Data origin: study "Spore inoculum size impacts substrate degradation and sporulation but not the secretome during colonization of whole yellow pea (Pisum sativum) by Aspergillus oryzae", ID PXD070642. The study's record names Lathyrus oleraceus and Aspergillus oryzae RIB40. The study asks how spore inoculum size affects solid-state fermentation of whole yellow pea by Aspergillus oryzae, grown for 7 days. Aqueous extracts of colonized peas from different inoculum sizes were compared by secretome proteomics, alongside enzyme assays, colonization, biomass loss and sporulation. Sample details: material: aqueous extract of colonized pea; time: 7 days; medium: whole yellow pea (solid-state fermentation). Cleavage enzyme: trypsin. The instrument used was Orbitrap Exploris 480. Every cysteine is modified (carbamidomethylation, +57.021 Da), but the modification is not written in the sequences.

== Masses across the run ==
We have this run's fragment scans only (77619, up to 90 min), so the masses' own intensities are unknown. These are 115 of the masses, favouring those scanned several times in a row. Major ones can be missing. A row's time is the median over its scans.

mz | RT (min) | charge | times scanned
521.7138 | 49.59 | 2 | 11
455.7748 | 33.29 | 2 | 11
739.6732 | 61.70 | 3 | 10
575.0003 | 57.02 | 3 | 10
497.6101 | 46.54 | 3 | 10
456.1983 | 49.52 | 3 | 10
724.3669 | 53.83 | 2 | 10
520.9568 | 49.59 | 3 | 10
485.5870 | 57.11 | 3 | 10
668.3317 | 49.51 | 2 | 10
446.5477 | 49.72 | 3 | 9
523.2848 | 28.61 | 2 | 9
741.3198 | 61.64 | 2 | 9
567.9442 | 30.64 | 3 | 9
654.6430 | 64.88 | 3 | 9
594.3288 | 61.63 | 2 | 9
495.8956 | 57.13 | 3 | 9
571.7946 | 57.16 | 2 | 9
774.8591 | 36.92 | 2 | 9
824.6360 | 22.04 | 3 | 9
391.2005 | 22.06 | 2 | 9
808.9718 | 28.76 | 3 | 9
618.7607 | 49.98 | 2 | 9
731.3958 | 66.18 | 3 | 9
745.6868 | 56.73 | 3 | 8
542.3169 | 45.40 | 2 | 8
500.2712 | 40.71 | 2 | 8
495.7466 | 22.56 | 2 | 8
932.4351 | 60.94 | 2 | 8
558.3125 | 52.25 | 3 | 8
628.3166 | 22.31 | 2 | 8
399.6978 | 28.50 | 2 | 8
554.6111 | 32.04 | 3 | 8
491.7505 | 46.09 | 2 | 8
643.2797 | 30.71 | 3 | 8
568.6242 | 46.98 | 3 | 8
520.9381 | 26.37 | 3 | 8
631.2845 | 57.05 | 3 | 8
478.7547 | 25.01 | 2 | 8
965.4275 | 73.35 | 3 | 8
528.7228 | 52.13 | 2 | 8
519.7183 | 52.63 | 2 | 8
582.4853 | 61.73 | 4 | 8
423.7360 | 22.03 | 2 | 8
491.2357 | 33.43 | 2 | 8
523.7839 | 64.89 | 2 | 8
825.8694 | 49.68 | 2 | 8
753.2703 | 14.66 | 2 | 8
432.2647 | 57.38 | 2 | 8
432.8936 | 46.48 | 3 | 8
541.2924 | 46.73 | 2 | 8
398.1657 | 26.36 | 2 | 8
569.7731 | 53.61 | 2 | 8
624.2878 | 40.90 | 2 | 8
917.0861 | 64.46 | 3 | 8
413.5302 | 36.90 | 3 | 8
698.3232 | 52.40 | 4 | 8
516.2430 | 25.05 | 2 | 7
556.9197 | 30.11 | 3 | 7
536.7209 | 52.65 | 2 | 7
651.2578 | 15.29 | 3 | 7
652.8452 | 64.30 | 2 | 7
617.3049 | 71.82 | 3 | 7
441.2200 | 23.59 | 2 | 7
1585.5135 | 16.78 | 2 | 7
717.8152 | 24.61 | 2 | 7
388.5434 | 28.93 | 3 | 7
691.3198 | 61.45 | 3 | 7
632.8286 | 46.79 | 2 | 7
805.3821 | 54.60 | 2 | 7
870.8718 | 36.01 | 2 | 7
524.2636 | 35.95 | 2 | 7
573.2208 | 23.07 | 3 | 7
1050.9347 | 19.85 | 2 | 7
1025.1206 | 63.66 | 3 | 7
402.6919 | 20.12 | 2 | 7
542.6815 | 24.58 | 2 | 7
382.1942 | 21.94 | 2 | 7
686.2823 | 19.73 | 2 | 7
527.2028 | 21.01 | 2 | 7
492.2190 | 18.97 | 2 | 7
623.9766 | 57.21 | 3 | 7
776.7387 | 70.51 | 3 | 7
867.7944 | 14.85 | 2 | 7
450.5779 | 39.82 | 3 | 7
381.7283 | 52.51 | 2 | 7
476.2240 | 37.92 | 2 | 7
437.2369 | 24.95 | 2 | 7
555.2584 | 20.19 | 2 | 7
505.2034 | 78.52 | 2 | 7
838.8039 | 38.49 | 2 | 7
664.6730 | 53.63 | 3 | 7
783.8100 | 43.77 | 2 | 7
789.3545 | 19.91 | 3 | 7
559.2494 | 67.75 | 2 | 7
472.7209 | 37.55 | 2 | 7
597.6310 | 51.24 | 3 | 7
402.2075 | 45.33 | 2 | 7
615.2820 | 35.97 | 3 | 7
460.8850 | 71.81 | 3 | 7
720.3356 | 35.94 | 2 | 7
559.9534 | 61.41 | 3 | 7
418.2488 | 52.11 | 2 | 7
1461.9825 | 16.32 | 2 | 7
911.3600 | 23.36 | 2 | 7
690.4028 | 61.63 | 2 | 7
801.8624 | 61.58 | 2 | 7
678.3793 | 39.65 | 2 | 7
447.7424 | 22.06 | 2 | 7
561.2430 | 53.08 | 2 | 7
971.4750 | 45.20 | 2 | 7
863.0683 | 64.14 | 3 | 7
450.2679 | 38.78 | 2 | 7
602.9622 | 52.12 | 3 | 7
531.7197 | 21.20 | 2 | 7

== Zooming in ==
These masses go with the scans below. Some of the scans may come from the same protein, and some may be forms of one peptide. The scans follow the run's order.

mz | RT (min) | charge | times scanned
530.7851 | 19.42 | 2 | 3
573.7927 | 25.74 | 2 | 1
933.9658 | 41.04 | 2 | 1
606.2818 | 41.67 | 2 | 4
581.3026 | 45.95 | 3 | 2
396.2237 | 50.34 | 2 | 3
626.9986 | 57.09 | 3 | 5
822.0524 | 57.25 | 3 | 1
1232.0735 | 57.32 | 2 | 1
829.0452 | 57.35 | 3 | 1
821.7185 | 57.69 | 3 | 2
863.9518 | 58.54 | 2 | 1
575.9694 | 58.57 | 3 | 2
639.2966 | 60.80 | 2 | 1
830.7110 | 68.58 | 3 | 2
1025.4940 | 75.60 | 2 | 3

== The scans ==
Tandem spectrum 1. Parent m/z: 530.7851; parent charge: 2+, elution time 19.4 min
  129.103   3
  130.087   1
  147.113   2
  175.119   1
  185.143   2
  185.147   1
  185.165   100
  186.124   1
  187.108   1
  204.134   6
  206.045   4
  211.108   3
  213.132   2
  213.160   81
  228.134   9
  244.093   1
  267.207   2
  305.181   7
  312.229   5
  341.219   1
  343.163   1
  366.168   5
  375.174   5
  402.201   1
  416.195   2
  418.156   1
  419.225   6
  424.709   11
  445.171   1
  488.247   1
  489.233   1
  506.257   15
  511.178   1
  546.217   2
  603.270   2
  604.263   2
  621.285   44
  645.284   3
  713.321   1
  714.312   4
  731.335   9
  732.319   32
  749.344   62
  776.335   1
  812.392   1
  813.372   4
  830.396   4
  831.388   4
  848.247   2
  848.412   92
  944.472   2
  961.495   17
Marked peaks: 147.113 = y1, 204.134 = y2, 305.181 = y3, 419.225 = y4, 506.257 = y5, 621.285 = y6, 749.344 = y7, 375.174 = y7++, 848.412 = y8, 424.709 = y8++, 961.495 = y9, 213.160 = b2, 312.229 = b3, 129.103 = y1-H2O, 130.087 = y1-NH3, 186.124 = y2-H2O, 187.108 = y2-NH3, 402.201 = y4-NH3, 488.247 = y5-H2O, 489.233 = y5-NH3, 603.270 = y6-H2O, 604.263 = y6-NH3, 731.335 = y7-H2O, 732.319 = y7-NH3, 366.168 = y7-H2O++, 830.396 = y8-H2O, 831.388 = y8-NH3, 416.195 = y8-NH3++, 944.472 = y9-NH3, 185.165 = a2, 228.134 = int VQ, 244.093 = int QD, 341.219 = int LVQ, 343.163 = int VQD, 418.156 = int DSNT, 445.171 = int QDSN
Leading candidate: VLVQDSNTGK (99%)
Source protein: DNA, SC102 (AO090102000599, Q2U9Z9)

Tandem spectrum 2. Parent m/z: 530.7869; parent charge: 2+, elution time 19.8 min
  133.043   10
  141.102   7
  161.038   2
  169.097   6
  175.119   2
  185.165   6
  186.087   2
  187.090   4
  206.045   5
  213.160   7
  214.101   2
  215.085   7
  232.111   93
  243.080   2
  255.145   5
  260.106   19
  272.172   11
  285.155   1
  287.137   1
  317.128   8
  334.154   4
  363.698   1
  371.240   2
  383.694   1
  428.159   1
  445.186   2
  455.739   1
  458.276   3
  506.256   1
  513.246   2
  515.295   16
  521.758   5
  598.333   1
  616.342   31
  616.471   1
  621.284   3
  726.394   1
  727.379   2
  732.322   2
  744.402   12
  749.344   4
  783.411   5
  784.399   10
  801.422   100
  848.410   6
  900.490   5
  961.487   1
Same precursor as scan 1 and at about the same time. The peaks in common include that scan's b2, y5, y6, y7, y8 and y9.
Marked peaks: 506.256 = y5, 621.284 = y6, 749.344 = y7, 848.410 = y8, 961.487 = y9, 213.160 = b2, 732.322 = y7-NH3, 185.165 = a2
Leading candidate: VLVQDSNTGK (90%)
Source protein: DNA, SC102 (AO090102000599, Q2U9Z9)
Likely also present: CVGQTGSVPR (2+, m/z 530.76): 175.119 = y1, 260.106 = b2, 272.172 = y2, 317.128 = b3, 371.240 = y3, 445.186 = b4, 515.295 = y5, 616.342 = y6, 744.402 = y7, 801.422 = y8, 900.490 = y9

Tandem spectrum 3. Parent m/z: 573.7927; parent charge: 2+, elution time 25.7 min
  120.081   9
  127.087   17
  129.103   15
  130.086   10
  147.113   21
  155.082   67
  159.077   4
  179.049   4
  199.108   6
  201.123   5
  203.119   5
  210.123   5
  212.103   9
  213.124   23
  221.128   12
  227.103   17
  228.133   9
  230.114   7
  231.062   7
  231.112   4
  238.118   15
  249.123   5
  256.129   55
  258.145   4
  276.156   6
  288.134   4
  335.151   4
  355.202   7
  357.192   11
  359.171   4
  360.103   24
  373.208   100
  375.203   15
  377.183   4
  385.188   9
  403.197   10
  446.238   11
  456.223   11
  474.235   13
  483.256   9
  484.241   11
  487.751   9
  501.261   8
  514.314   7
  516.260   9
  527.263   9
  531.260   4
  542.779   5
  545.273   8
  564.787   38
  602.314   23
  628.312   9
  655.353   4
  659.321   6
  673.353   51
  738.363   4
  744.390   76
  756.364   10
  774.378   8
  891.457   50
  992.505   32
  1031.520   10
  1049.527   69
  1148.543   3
Marked peaks: 147.113 = y1, 276.156 = y2, 373.208 = y3, 602.314 = y5, 673.353 = y6, 744.390 = y7, 891.457 = y8, 992.505 = y9, 1049.527 = y10, 155.082 = b2, 256.129 = b3, 403.197 = b4, 474.235 = b5, 545.273 = b6, 774.378 = b8, 129.103 = y1-H2O, 130.086 = y1-NH3, 258.145 = y2-H2O, 355.202 = y3-H2O, 483.256 = y4-H2O, 484.241 = y4-NH3, 487.751 = y9-H2O++, 1031.520 = y10-H2O, 516.260 = y10-H2O++, 238.118 = b3-H2O, 385.188 = b4-H2O, 456.223 = b5-H2O, 527.263 = b6-H2O, 628.312 = b7-H2O, 756.364 = b8-H2O, 127.087 = a2, 228.133 = a3, 375.203 = a4, 446.238 = a5, 564.787 = precursor-H2O++, 159.077 = int GT, 199.108 = int PE-CO, 212.103 = int TQ-H2O, 221.128 = int TF-CO, 227.103 = int PE, 230.114 = int TQ, 231.112 = int TF-H2O, 249.123 = int TF, 377.183 = int GTFA, 120.081 = imm(F)
Leading candidate: PGTFAATQPEK (99%)
Source protein: DNA, SC102 (AO090102000599, Q2U9Z9)

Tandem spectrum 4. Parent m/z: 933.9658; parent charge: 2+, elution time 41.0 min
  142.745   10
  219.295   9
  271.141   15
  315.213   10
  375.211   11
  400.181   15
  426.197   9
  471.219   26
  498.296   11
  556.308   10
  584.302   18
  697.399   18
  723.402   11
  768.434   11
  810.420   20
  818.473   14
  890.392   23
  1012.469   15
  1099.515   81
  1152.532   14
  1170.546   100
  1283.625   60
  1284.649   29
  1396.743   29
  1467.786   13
Marked peaks: 723.402 = y7, 810.420 = y8, 1012.469 = y10, 1099.515 = y11, 1170.546 = y12, 1283.625 = y13, 1396.743 = y14, 271.141 = b3, 400.181 = b4, 471.219 = b5, 584.302 = b6, 697.399 = b7, 768.434 = b8, 1152.532 = y12-H2O, 556.308 = a6
Leading candidate: AAQEALLASSDSTSTSSIK (99%)
Source protein: DNA, SC102 (AO090102000599, Q2U9Z9)

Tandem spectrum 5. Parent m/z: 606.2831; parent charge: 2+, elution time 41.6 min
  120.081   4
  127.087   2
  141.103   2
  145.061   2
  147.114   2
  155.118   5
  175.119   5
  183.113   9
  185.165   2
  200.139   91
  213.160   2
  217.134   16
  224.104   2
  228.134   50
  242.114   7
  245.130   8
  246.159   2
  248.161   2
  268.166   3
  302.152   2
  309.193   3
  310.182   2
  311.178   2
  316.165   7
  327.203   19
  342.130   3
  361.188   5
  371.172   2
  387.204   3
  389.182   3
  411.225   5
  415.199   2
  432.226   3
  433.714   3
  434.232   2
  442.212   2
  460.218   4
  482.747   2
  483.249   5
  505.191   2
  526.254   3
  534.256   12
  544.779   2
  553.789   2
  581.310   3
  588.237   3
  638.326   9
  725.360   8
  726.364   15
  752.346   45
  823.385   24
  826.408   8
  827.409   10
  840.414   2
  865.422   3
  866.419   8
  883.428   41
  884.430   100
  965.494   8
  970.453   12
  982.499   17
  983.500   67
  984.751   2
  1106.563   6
Marked peaks: 147.114 = y1, 248.161 = y2, 411.225 = y3, 526.254 = y4, 752.346 = y6, 823.385 = y7, 970.453 = y8, 534.256 = y9++, 145.061 = b2, 242.114 = b3, 389.182 = b4, 460.218 = b5, 224.104 = b3-H2O, 371.172 = b4-H2O, 442.212 = b5-H2O, 361.188 = a4, 432.226 = a5, 120.081 = imm(F)
Leading candidate: SGPFAPEDYTK (99%)
Source protein: DNA, SC102 (AO090102000599, Q2U9Z9)

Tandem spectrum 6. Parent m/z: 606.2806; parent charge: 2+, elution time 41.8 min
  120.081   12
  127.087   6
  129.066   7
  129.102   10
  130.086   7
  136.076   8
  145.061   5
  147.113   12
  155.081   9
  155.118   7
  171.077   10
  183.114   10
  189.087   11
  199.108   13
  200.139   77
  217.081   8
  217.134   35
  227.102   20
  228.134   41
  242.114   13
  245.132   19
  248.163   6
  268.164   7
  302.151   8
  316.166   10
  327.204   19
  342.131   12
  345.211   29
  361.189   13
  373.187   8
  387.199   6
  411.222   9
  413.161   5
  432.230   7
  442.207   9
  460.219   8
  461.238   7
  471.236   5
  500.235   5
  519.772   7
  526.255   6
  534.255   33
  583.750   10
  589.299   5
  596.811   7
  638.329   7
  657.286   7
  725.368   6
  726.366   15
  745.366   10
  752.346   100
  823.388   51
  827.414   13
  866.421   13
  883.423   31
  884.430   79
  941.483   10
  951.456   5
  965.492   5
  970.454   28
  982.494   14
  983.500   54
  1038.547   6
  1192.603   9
The same precursor as scan 5 and at about the same time. Recurring here: that scan's y1, y2, y3, y4, y6, y7, y8 and y9++.
Marked peaks: 147.113 = y1, 248.163 = y2, 411.222 = y3, 526.255 = y4, 752.346 = y6, 823.388 = y7, 970.454 = y8, 534.255 = y9++, 145.061 = b2, 242.114 = b3, 460.219 = b5, 129.102 = y1-H2O, 130.086 = y1-NH3, 442.207 = b5-H2O, 302.151 = int GPF, 316.166 = int PFA, 342.131 = int PED, 373.187 = int GPFA, 657.286 = int PFAPED, 120.081 = imm(F), 136.076 = imm(Y)
Leading candidate: SGPFAPEDYTK (99%)
Source protein: DNA, SC102 (AO090102000599, Q2U9Z9)

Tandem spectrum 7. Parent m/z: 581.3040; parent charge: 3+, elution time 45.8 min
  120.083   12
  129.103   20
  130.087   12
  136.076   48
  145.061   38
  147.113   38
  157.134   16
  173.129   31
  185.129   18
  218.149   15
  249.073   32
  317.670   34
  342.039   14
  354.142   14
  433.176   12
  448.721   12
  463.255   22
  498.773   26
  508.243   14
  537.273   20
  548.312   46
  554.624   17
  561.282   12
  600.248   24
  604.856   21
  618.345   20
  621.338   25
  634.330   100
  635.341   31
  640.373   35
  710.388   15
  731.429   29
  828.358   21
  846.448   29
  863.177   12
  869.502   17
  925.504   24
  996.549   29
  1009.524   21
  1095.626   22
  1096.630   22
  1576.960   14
Marked peaks: 147.113 = y1, 218.149 = y2, 618.345 = y6, 731.429 = y7, 925.504 = y9, 463.255 = y9++, 996.549 = y10, 498.773 = y10++, 1095.626 = y11, 548.312 = y11++, 604.856 = y12++, 640.373 = y13++, 145.061 = b2, 129.103 = y1-H2O, 130.087 = y1-NH3, 1096.630 = y11 iso1
Leading candidate: SGNGM[Oxidation]AIVAGHIDALTAK (99%)
Source protein: DNA, SC102 (AO090102000599, Q2U9Z9)

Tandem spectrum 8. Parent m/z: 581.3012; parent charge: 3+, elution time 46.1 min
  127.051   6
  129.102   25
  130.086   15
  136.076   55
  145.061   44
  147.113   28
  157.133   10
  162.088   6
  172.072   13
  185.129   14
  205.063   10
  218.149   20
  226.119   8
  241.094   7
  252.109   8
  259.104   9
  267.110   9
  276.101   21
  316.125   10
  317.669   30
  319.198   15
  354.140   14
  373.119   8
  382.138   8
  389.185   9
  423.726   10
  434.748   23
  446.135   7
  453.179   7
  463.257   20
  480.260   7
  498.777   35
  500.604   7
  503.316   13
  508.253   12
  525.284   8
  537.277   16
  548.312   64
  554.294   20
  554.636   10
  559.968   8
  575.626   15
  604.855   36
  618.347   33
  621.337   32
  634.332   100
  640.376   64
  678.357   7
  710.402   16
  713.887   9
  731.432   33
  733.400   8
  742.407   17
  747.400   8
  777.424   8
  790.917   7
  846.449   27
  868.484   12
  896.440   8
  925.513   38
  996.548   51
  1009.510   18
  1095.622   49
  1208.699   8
Same precursor as scan 7 and at about the same time. Recurring here: scan 7's y9, y9++, y10, y10++, y11, y11++, y12++ and y13++.
Marked peaks: 147.113 = y1, 218.149 = y2, 319.198 = y3, 503.316 = y5, 618.347 = y6, 731.432 = y7, 868.484 = y8, 434.748 = y8++, 925.513 = y9, 463.257 = y9++, 996.548 = y10, 498.777 = y10++, 1095.622 = y11, 548.312 = y11++, 1208.699 = y12, 604.855 = y12++, 640.376 = y13++, 713.887 = y14++, 742.407 = y15++, 145.061 = b2, 259.104 = b3, 316.125 = b4, 129.102 = y1-H2O, 130.086 = y1-NH3, 710.402 = y15-CH4SO++, 733.400 = y15-H2O++, 790.917 = y16-NH3++, 127.051 = b2-H2O, 241.094 = b3-H2O, 446.135 = b5-NH3, 559.968 = precursor-CH4SO+++, 575.626 = precursor-NH3+++, 157.133 = int AI-CO, 172.072 = int GN, 185.129 = int AI, 205.063 = int GM[Oxidation], 276.101 = int GM[Oxidation]A, 389.185 = int GM[Oxidation]AI
Leading candidate: SGNGM[Oxidation]AIVAGHIDALTAK (99%)
Source protein: DNA, SC102 (AO090102000599, Q2U9Z9)

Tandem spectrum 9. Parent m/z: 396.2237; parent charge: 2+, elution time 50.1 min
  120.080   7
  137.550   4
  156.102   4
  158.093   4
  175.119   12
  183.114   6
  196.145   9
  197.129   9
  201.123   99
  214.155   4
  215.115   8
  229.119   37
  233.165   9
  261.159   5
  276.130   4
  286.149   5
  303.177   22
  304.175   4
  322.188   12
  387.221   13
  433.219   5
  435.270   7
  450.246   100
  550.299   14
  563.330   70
Marked peaks: 175.119 = y1, 303.177 = y3, 450.246 = y4, 563.330 = y5, 229.119 = b2, 158.093 = y1-NH3, 215.115 = y2-NH3, 286.149 = y3-NH3, 433.219 = y4-NH3, 201.123 = a2, 387.221 = precursor-H2O++, 233.165 = int IF-CO, 261.159 = int IF, 120.080 = imm(F)
Leading candidate: DLIFAGR (95%)
Source protein: DNA, SC102 (AO090102000599, Q2U9Z9)

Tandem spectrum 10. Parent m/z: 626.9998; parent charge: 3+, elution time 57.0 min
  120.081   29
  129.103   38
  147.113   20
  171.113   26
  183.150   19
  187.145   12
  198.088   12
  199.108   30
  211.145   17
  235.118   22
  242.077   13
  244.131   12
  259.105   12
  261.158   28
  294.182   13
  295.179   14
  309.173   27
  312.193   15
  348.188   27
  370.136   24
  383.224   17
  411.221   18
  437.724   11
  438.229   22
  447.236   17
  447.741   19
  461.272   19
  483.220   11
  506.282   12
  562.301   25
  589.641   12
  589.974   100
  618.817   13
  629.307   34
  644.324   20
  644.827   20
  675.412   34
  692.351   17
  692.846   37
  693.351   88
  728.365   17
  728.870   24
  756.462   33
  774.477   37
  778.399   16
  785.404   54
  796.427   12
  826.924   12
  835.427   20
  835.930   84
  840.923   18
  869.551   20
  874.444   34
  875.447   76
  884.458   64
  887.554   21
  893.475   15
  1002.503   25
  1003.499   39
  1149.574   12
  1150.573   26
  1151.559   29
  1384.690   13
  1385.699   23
Marked peaks: 147.113 = y1, 261.158 = y2, 562.301 = y5, 874.444 = y8, 437.724 = y8++, 1002.503 = y10, 1149.574 = y11, 692.351 = y13++, 211.145 = b2, 312.193 = b3, 129.103 = y1-H2O, 244.131 = y2-NH3, 294.182 = b3-H2O, 183.150 = a2, 120.081 = imm(F)
Leading candidate: IPTLAPHFGAPSQGPFNK (99%)
Source protein: DNA, SC102 (AO090102000599, Q2U9Z9)

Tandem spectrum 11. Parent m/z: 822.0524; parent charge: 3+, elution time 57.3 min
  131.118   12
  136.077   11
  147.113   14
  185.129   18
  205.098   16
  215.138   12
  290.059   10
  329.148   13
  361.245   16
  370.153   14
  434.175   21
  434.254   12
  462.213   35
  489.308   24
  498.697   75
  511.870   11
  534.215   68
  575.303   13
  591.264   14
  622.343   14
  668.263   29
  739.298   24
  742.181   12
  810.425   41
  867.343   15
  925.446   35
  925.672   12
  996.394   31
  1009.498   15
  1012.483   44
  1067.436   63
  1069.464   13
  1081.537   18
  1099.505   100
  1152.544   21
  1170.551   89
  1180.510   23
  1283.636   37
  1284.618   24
Marked peaks: 147.113 = y1, 434.254 = y4, 622.343 = y6, 810.425 = y8, 925.446 = y9, 1012.483 = y10, 1099.505 = y11, 1170.551 = y12, 1283.636 = y13, 668.263 = b5, 739.298 = b6, 867.343 = b7, 996.394 = b8, 1067.436 = b9, 1180.510 = b10, 1152.544 = y12-H2O, 185.129 = int AL, 329.148 = int AQE, 136.077 = imm(Y)
Leading candidate: LCCYAAQEALLASSDSTSTSSIK via the M+1 peak (99%)
Source protein: DNA, SC102 (AO090102000599, Q2U9Z9)

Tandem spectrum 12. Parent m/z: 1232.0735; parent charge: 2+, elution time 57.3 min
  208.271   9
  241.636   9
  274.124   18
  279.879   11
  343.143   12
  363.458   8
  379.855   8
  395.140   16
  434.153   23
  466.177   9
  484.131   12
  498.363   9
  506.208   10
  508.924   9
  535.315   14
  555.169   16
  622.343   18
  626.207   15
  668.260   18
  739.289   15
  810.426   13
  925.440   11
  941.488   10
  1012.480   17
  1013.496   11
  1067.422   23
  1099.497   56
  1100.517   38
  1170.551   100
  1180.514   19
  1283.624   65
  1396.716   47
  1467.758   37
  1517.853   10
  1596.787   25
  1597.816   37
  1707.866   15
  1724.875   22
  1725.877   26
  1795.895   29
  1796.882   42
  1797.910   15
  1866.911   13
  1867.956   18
Compared with scan 4, this peptide measures about 596.22 Da heavier. The peaks in common include that scan's y8, y10, y11, y12, y13 and y14. Shifted by that mass: that scan's b5 to 1067.422 (b9 here), b6 to 1180.514 (b10 here).
Marked peaks: 535.315 = y5, 622.343 = y6, 810.426 = y8, 925.440 = y9, 1012.480 = y10, 1099.497 = y11, 1170.551 = y12, 1283.624 = y13, 1396.716 = y14, 1467.758 = y15, 1596.787 = y16, 1724.875 = y17, 1795.895 = y18, 1866.911 = y19, 274.124 = b2, 434.153 = b3, 668.260 = b5, 739.289 = b6, 1067.422 = b9, 1180.514 = b10, 395.140 = int CYA, 466.177 = int CYAA, 484.131 = int CCY, 555.169 = int CCYA, 1725.877 = y17 iso1
Leading candidate: LCCYAAQEALLASSDSTSTSSIK (99%)
Source protein: DNA, SC102 (AO090102000599, Q2U9Z9)

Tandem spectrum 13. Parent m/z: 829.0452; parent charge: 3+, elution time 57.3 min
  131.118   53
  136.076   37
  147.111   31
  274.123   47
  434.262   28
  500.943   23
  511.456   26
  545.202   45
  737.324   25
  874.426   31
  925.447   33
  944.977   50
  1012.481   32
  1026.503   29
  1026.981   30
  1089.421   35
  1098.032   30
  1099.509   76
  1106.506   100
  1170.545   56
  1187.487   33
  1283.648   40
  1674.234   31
Compared with scan 12, this peptide measures about 21.98 Da heavier. Recurring here: scan 12's b2, y9, y10, y11, y12 and y13. Moved by the same mass: scan 12's b9 to 1089.421.
Marked peaks: 147.111 = y1, 434.262 = y4, 925.447 = y9, 1012.481 = y10, 1099.509 = y11, 1170.545 = y12, 1283.648 = y13, 944.977 = y19++, 1026.503 = y20++, 1106.506 = y21++, 274.123 = b2, 1089.421 = b9, 136.076 = imm(Y)
Leading candidate: LCCYAAQEALLASSDSTSTSSIK with a sodium ion in place of a proton (+21.982 Da); the site is not settled (90%)
Source protein: DNA, SC102 (AO090102000599, Q2U9Z9)

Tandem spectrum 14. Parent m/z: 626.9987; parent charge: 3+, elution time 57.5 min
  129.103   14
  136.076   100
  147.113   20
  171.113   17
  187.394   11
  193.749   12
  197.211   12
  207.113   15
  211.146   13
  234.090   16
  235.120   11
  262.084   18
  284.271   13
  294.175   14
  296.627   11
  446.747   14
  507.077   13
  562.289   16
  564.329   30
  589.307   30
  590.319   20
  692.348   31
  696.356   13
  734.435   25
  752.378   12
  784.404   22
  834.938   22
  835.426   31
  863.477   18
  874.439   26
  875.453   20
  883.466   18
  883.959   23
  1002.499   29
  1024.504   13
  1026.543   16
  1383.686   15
The same precursor as scan 10. The peaks in common include that scan's b2, y1, y5, y8, y10 and y13++.
Marked peaks: 147.113 = y1, 562.289 = y5, 874.439 = y8, 1002.499 = y10, 1383.686 = y13, 692.348 = y13++, 784.404 = y15++, 834.938 = y16++, 883.466 = y17++, 589.307 = y17+++, 211.146 = b2, 129.103 = y1-H2O
Leading candidate: IPTLAPHFGAPSQGPFNK (90%)
Source protein: DNA, SC102 (AO090102000599, Q2U9Z9)
Likely also present: CTIAYNEYEAVFNRK (3+, m/z 626.63): 262.084 = b2, 564.329 = y4, 734.435 = y6, 863.477 = y7, 1026.543 = y8

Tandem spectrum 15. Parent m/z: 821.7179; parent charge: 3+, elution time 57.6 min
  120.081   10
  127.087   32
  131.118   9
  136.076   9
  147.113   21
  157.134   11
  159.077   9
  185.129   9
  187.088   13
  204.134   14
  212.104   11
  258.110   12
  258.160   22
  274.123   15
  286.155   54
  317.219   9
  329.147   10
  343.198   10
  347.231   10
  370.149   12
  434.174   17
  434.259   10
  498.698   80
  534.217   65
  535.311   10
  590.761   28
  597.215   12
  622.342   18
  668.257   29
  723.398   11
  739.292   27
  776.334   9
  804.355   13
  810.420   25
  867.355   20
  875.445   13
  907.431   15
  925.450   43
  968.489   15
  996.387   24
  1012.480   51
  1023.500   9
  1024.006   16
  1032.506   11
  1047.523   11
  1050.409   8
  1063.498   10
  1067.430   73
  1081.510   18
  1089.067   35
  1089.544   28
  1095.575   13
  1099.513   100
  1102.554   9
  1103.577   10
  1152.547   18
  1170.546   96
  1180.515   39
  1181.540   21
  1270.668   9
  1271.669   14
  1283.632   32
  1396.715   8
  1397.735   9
Same neutral mass as scan 12, in a different charge state and at about the same time. Shared peaks include scan 12's y6, y8, y9, y10, y11, y12, y13 and y14.
Marked peaks: 147.113 = y1, 347.231 = y3, 434.259 = y4, 535.311 = y5, 622.342 = y6, 723.398 = y7, 810.420 = y8, 925.450 = y9, 1012.480 = y10, 1099.513 = y11, 1170.546 = y12, 1283.632 = y13, 1396.715 = y14, 274.123 = b2, 597.215 = b4, 668.257 = b5, 739.292 = b6, 867.355 = b7, 996.387 = b8, 1067.430 = b9, 1180.515 = b10, 907.431 = y9-H2O, 1081.510 = y11-H2O, 1152.547 = y12-H2O, 1050.409 = b9-NH3, 157.134 = int AL-CO, 159.077 = int AS, 185.129 = int AL, 258.110 = int QE, 329.147 = int AQE, 136.076 = imm(Y)
Leading candidate: LCCYAAQEALLASSDSTSTSSIK (99%)
Source protein: DNA, SC102 (AO090102000599, Q2U9Z9)

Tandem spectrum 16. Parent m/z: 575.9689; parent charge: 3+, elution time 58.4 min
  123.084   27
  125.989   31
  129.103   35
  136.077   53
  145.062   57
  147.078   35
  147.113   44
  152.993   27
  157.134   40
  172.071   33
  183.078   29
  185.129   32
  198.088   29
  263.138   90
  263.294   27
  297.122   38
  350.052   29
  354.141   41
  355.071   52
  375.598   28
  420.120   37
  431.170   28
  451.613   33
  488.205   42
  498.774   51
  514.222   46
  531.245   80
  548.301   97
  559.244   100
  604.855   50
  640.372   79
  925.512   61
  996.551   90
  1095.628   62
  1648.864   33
Against scan 8, this peptide measures about 16.00 Da lighter. Recurring here: scan 8's b2, y1, y9, y10, y10++, y11, y12++ and y13++.
Marked peaks: 147.113 = y1, 925.512 = y9, 996.551 = y10, 498.774 = y10++, 1095.628 = y11, 604.855 = y12++, 640.372 = y13++, 145.062 = b2, 129.103 = y1-H2O
Leading candidate: SGNGMAIVAGHIDALTAK (90%)
Source protein: DNA, SC102 (AO090102000599, Q2U9Z9)

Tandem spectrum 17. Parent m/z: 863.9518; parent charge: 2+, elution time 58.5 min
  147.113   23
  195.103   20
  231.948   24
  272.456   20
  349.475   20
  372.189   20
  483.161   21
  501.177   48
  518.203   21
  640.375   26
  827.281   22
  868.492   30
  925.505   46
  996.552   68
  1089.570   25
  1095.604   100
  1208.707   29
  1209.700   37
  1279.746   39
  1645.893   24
Marked peaks: 147.113 = y1, 868.492 = y8, 925.505 = y9, 996.552 = y10, 1095.604 = y11, 1208.707 = y12, 1279.746 = y13, 640.375 = y13++, 518.203 = b6, 501.177 = b6-NH3, 1209.700 = y12 iso1
Leading candidate: SGNGMAIVAGHIDALTAK via the M+1 peak (90%)
Source protein: DNA, SC102 (AO090102000599, Q2U9Z9)

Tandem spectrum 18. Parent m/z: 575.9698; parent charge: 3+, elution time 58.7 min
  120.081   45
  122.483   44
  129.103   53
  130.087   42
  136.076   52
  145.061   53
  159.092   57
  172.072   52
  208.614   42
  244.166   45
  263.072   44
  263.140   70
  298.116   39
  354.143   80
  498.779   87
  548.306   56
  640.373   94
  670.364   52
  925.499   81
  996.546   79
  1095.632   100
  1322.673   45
Same precursor as scan 16 and at about the same time. The peaks in common include that scan's b2, y9, y10, y10++, y11 and y13++.
Marked peaks: 925.499 = y9, 996.546 = y10, 498.779 = y10++, 1095.632 = y11, 548.306 = y11++, 640.373 = y13++, 145.061 = b2, 129.103 = y1-H2O, 130.087 = y1-NH3, 298.116 = b4-H2O, 172.072 = int GN
Leading candidate: SGNGMAIVAGHIDALTAK (90%)
Source protein: DNA, SC102 (AO090102000599, Q2U9Z9)

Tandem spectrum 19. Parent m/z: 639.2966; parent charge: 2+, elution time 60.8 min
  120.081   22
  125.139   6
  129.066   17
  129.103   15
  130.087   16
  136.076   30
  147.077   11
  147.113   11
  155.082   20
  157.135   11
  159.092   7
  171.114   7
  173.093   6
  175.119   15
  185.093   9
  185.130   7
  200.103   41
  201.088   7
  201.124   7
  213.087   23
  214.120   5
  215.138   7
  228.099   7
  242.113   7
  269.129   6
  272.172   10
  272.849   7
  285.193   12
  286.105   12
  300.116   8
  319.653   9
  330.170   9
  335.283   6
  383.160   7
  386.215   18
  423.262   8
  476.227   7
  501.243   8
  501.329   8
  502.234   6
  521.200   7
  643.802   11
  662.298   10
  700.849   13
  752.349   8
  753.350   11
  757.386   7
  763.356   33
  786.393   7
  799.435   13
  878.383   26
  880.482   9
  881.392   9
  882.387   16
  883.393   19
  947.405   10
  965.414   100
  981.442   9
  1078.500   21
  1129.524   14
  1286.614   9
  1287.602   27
Marked peaks: 175.119 = y1, 476.227 = y3, 763.356 = y5, 878.383 = y6, 965.414 = y7, 1078.500 = y8, 129.066 = b2, 200.103 = b3, 947.405 = y7-H2O, 159.092 = imm(W)
Leading candidate: AGALSDTWWDR (99%)
Source protein: DNA, SC102 (AO090102000599, Q2U9Z9)

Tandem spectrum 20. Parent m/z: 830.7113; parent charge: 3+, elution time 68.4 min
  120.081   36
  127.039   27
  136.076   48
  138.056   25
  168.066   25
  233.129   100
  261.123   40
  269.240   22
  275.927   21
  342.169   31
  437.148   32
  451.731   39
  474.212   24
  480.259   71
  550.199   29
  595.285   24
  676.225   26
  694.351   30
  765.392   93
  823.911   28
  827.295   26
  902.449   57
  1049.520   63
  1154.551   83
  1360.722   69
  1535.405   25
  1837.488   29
Marked peaks: 480.259 = y4, 595.285 = y5, 694.351 = y6, 765.392 = y7, 902.449 = y8, 451.731 = y8++, 1049.520 = y9, 1360.722 = y12, 823.911 = y15++, 261.123 = b2, 550.199 = b4, 233.129 = a2, 437.148 = int CEF, 120.081 = imm(F), 136.076 = imm(Y)
Leading candidate: PYCEFM[Oxidation]TANPTIFHAVDGFTR (99%)
Source protein: DNA, SC102 (AO090102000599, Q2U9Z9)

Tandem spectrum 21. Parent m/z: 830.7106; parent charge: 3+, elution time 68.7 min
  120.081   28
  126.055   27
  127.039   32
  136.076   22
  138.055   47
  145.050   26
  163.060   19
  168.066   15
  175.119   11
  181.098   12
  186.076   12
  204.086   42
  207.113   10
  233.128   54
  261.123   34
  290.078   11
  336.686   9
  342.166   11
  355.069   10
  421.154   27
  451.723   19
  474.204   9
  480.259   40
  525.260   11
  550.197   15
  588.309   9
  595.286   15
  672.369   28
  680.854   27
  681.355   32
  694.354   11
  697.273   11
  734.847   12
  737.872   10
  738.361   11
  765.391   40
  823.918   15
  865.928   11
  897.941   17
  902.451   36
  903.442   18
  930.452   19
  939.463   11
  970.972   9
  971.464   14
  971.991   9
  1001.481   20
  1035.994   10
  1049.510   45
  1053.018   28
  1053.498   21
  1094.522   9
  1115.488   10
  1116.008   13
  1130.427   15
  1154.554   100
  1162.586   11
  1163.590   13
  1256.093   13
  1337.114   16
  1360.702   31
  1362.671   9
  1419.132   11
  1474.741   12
The same precursor as scan 20 and at about the same time. Shared peaks include scan 20's y5, y6, y7, y8, y8++, y9, y12 and y15++.
Marked peaks: 175.119 = y1, 480.259 = y4, 595.286 = y5, 694.354 = y6, 765.391 = y7, 902.451 = y8, 451.723 = y8++, 1049.510 = y9, 525.260 = y9++, 1162.586 = y10, 1360.702 = y12, 680.854 = y12++, 1474.741 = y13, 737.872 = y13++, 823.918 = y15++, 970.972 = y17++, 1115.488 = y19++, 261.123 = b2, 421.154 = b3, 550.197 = b4, 697.273 = b5, 1130.427 = b9, 233.128 = a2, 290.078 = int CE, 120.081 = imm(F), 136.076 = imm(Y), 681.355 = y12++ iso1, 1163.590 = y10 iso1
Leading candidate: PYCEFM[Oxidation]TANPTIFHAVDGFTR (99%)
Source protein: DNA, SC102 (AO090102000599, Q2U9Z9)

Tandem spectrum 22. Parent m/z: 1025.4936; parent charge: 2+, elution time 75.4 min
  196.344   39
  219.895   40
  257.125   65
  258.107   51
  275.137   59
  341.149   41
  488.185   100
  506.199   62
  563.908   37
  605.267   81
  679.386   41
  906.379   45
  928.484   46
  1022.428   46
Marked peaks: 275.137 = y2, 506.199 = b4, 605.267 = b5, 928.484 = b8, 257.125 = y2-H2O, 258.107 = y2-NH3, 341.149 = b3-H2O, 488.185 = b4-H2O
Leading candidate: ETQM[Oxidation]VPIIGVDNSDLFQQ (60%); alternatively anything else (40%)
Source protein: DNA, SC102 (AO090102000599, Q2U9Z9), if the peptide is right

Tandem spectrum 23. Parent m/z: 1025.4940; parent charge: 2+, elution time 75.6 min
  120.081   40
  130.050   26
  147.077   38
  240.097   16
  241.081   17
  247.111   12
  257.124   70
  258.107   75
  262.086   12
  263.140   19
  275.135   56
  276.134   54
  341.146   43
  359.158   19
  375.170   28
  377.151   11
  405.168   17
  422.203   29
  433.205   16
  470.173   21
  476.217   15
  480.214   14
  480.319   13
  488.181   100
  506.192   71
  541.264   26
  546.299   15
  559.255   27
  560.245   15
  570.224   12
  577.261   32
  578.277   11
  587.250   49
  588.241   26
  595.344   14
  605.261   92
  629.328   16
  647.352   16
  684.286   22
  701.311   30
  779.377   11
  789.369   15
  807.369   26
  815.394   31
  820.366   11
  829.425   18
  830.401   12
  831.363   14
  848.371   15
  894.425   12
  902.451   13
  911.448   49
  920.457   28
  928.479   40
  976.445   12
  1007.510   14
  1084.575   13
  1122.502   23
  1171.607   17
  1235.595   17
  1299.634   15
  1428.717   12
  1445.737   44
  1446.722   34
Marked peaks: 147.077 = y1, 275.135 = y2, 422.203 = y3, 1122.502 = y10, 1235.595 = y11, 1445.737 = y13, 359.158 = b3, 506.192 = b4, 605.261 = b5, 815.394 = b7, 928.479 = b8, 1084.575 = b10, 130.050 = y1-NH3, 257.124 = y2-H2O, 258.107 = y2-NH3, 1428.717 = y13-NH3, 341.146 = b3-H2O, 488.181 = b4-H2O, 541.264 = b5-CH4SO, 587.250 = b5-H2O, 588.241 = b5-NH3, 911.448 = b8-NH3, 247.111 = int M[Oxidation]V, 276.134 = int FQ, 375.170 = int QM[Oxidation]V, 377.151 = int TQM[Oxidation], 476.217 = int TQM[Oxidation]V, 480.319 = int PIIGV, 595.344 = int PIIGVD, 120.081 = imm(F)
Leading candidate: ETQM[Oxidation]VPIIGVDNSDLFQQ (99%)
Source protein: DNA, SC102 (AO090102000599, Q2U9Z9)

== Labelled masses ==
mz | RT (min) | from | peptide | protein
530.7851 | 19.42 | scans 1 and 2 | VLVQDSNTGK | DNA, SC102 (Q2U9Z9)
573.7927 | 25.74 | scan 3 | PGTFAATQPEK | DNA, SC102 (Q2U9Z9)
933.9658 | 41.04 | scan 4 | AAQEALLASSDSTSTSSIK | DNA, SC102 (Q2U9Z9)
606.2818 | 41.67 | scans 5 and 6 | SGPFAPEDYTK | DNA, SC102 (Q2U9Z9)
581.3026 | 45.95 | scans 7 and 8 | SGNGM[Oxidation]AIVAGHIDALTAK | DNA, SC102 (Q2U9Z9)
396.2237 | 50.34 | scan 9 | DLIFAGR | DNA, SC102 (Q2U9Z9)
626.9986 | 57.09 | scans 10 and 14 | IPTLAPHFGAPSQGPFNK | DNA, SC102 (Q2U9Z9)
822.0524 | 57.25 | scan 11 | LCCYAAQEALLASSDSTSTSSIK via the M+1 peak | DNA, SC102 (Q2U9Z9)
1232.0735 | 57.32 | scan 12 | LCCYAAQEALLASSDSTSTSSIK | DNA, SC102 (Q2U9Z9)
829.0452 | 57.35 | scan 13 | LCCYAAQEALLASSDSTSTSSIK + a sodium ion in place of a proton (+21.982 Da) (site open) | DNA, SC102 (Q2U9Z9)
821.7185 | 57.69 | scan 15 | LCCYAAQEALLASSDSTSTSSIK | DNA, SC102 (Q2U9Z9)
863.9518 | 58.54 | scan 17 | SGNGMAIVAGHIDALTAK via the M+1 peak | DNA, SC102 (Q2U9Z9)
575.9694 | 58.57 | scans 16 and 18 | SGNGMAIVAGHIDALTAK | DNA, SC102 (Q2U9Z9)
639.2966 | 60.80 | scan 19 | AGALSDTWWDR | DNA, SC102 (Q2U9Z9)
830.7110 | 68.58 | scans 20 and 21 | PYCEFM[Oxidation]TANPTIFHAVDGFTR | DNA, SC102 (Q2U9Z9)
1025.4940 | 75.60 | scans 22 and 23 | ETQM[Oxidation]VPIIGVDNSDLFQQ | DNA, SC102 (Q2U9Z9)

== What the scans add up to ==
- Scans 1, 2, 3, 4, 5, 6, 7, 8, 9, 10, 11, 12, 13, 14, 15, 16, 17, 18, 19, 20, 21 and 23: 11 peptides of DNA, SC102 (AO090102000599, Q2U9Z9). These scans cover residues 69-100, 146-163, 185-195, 203-212, 227-262, 276-286, 324-330 and 335-357 of its 542 residues. Scan 22 may belong here too.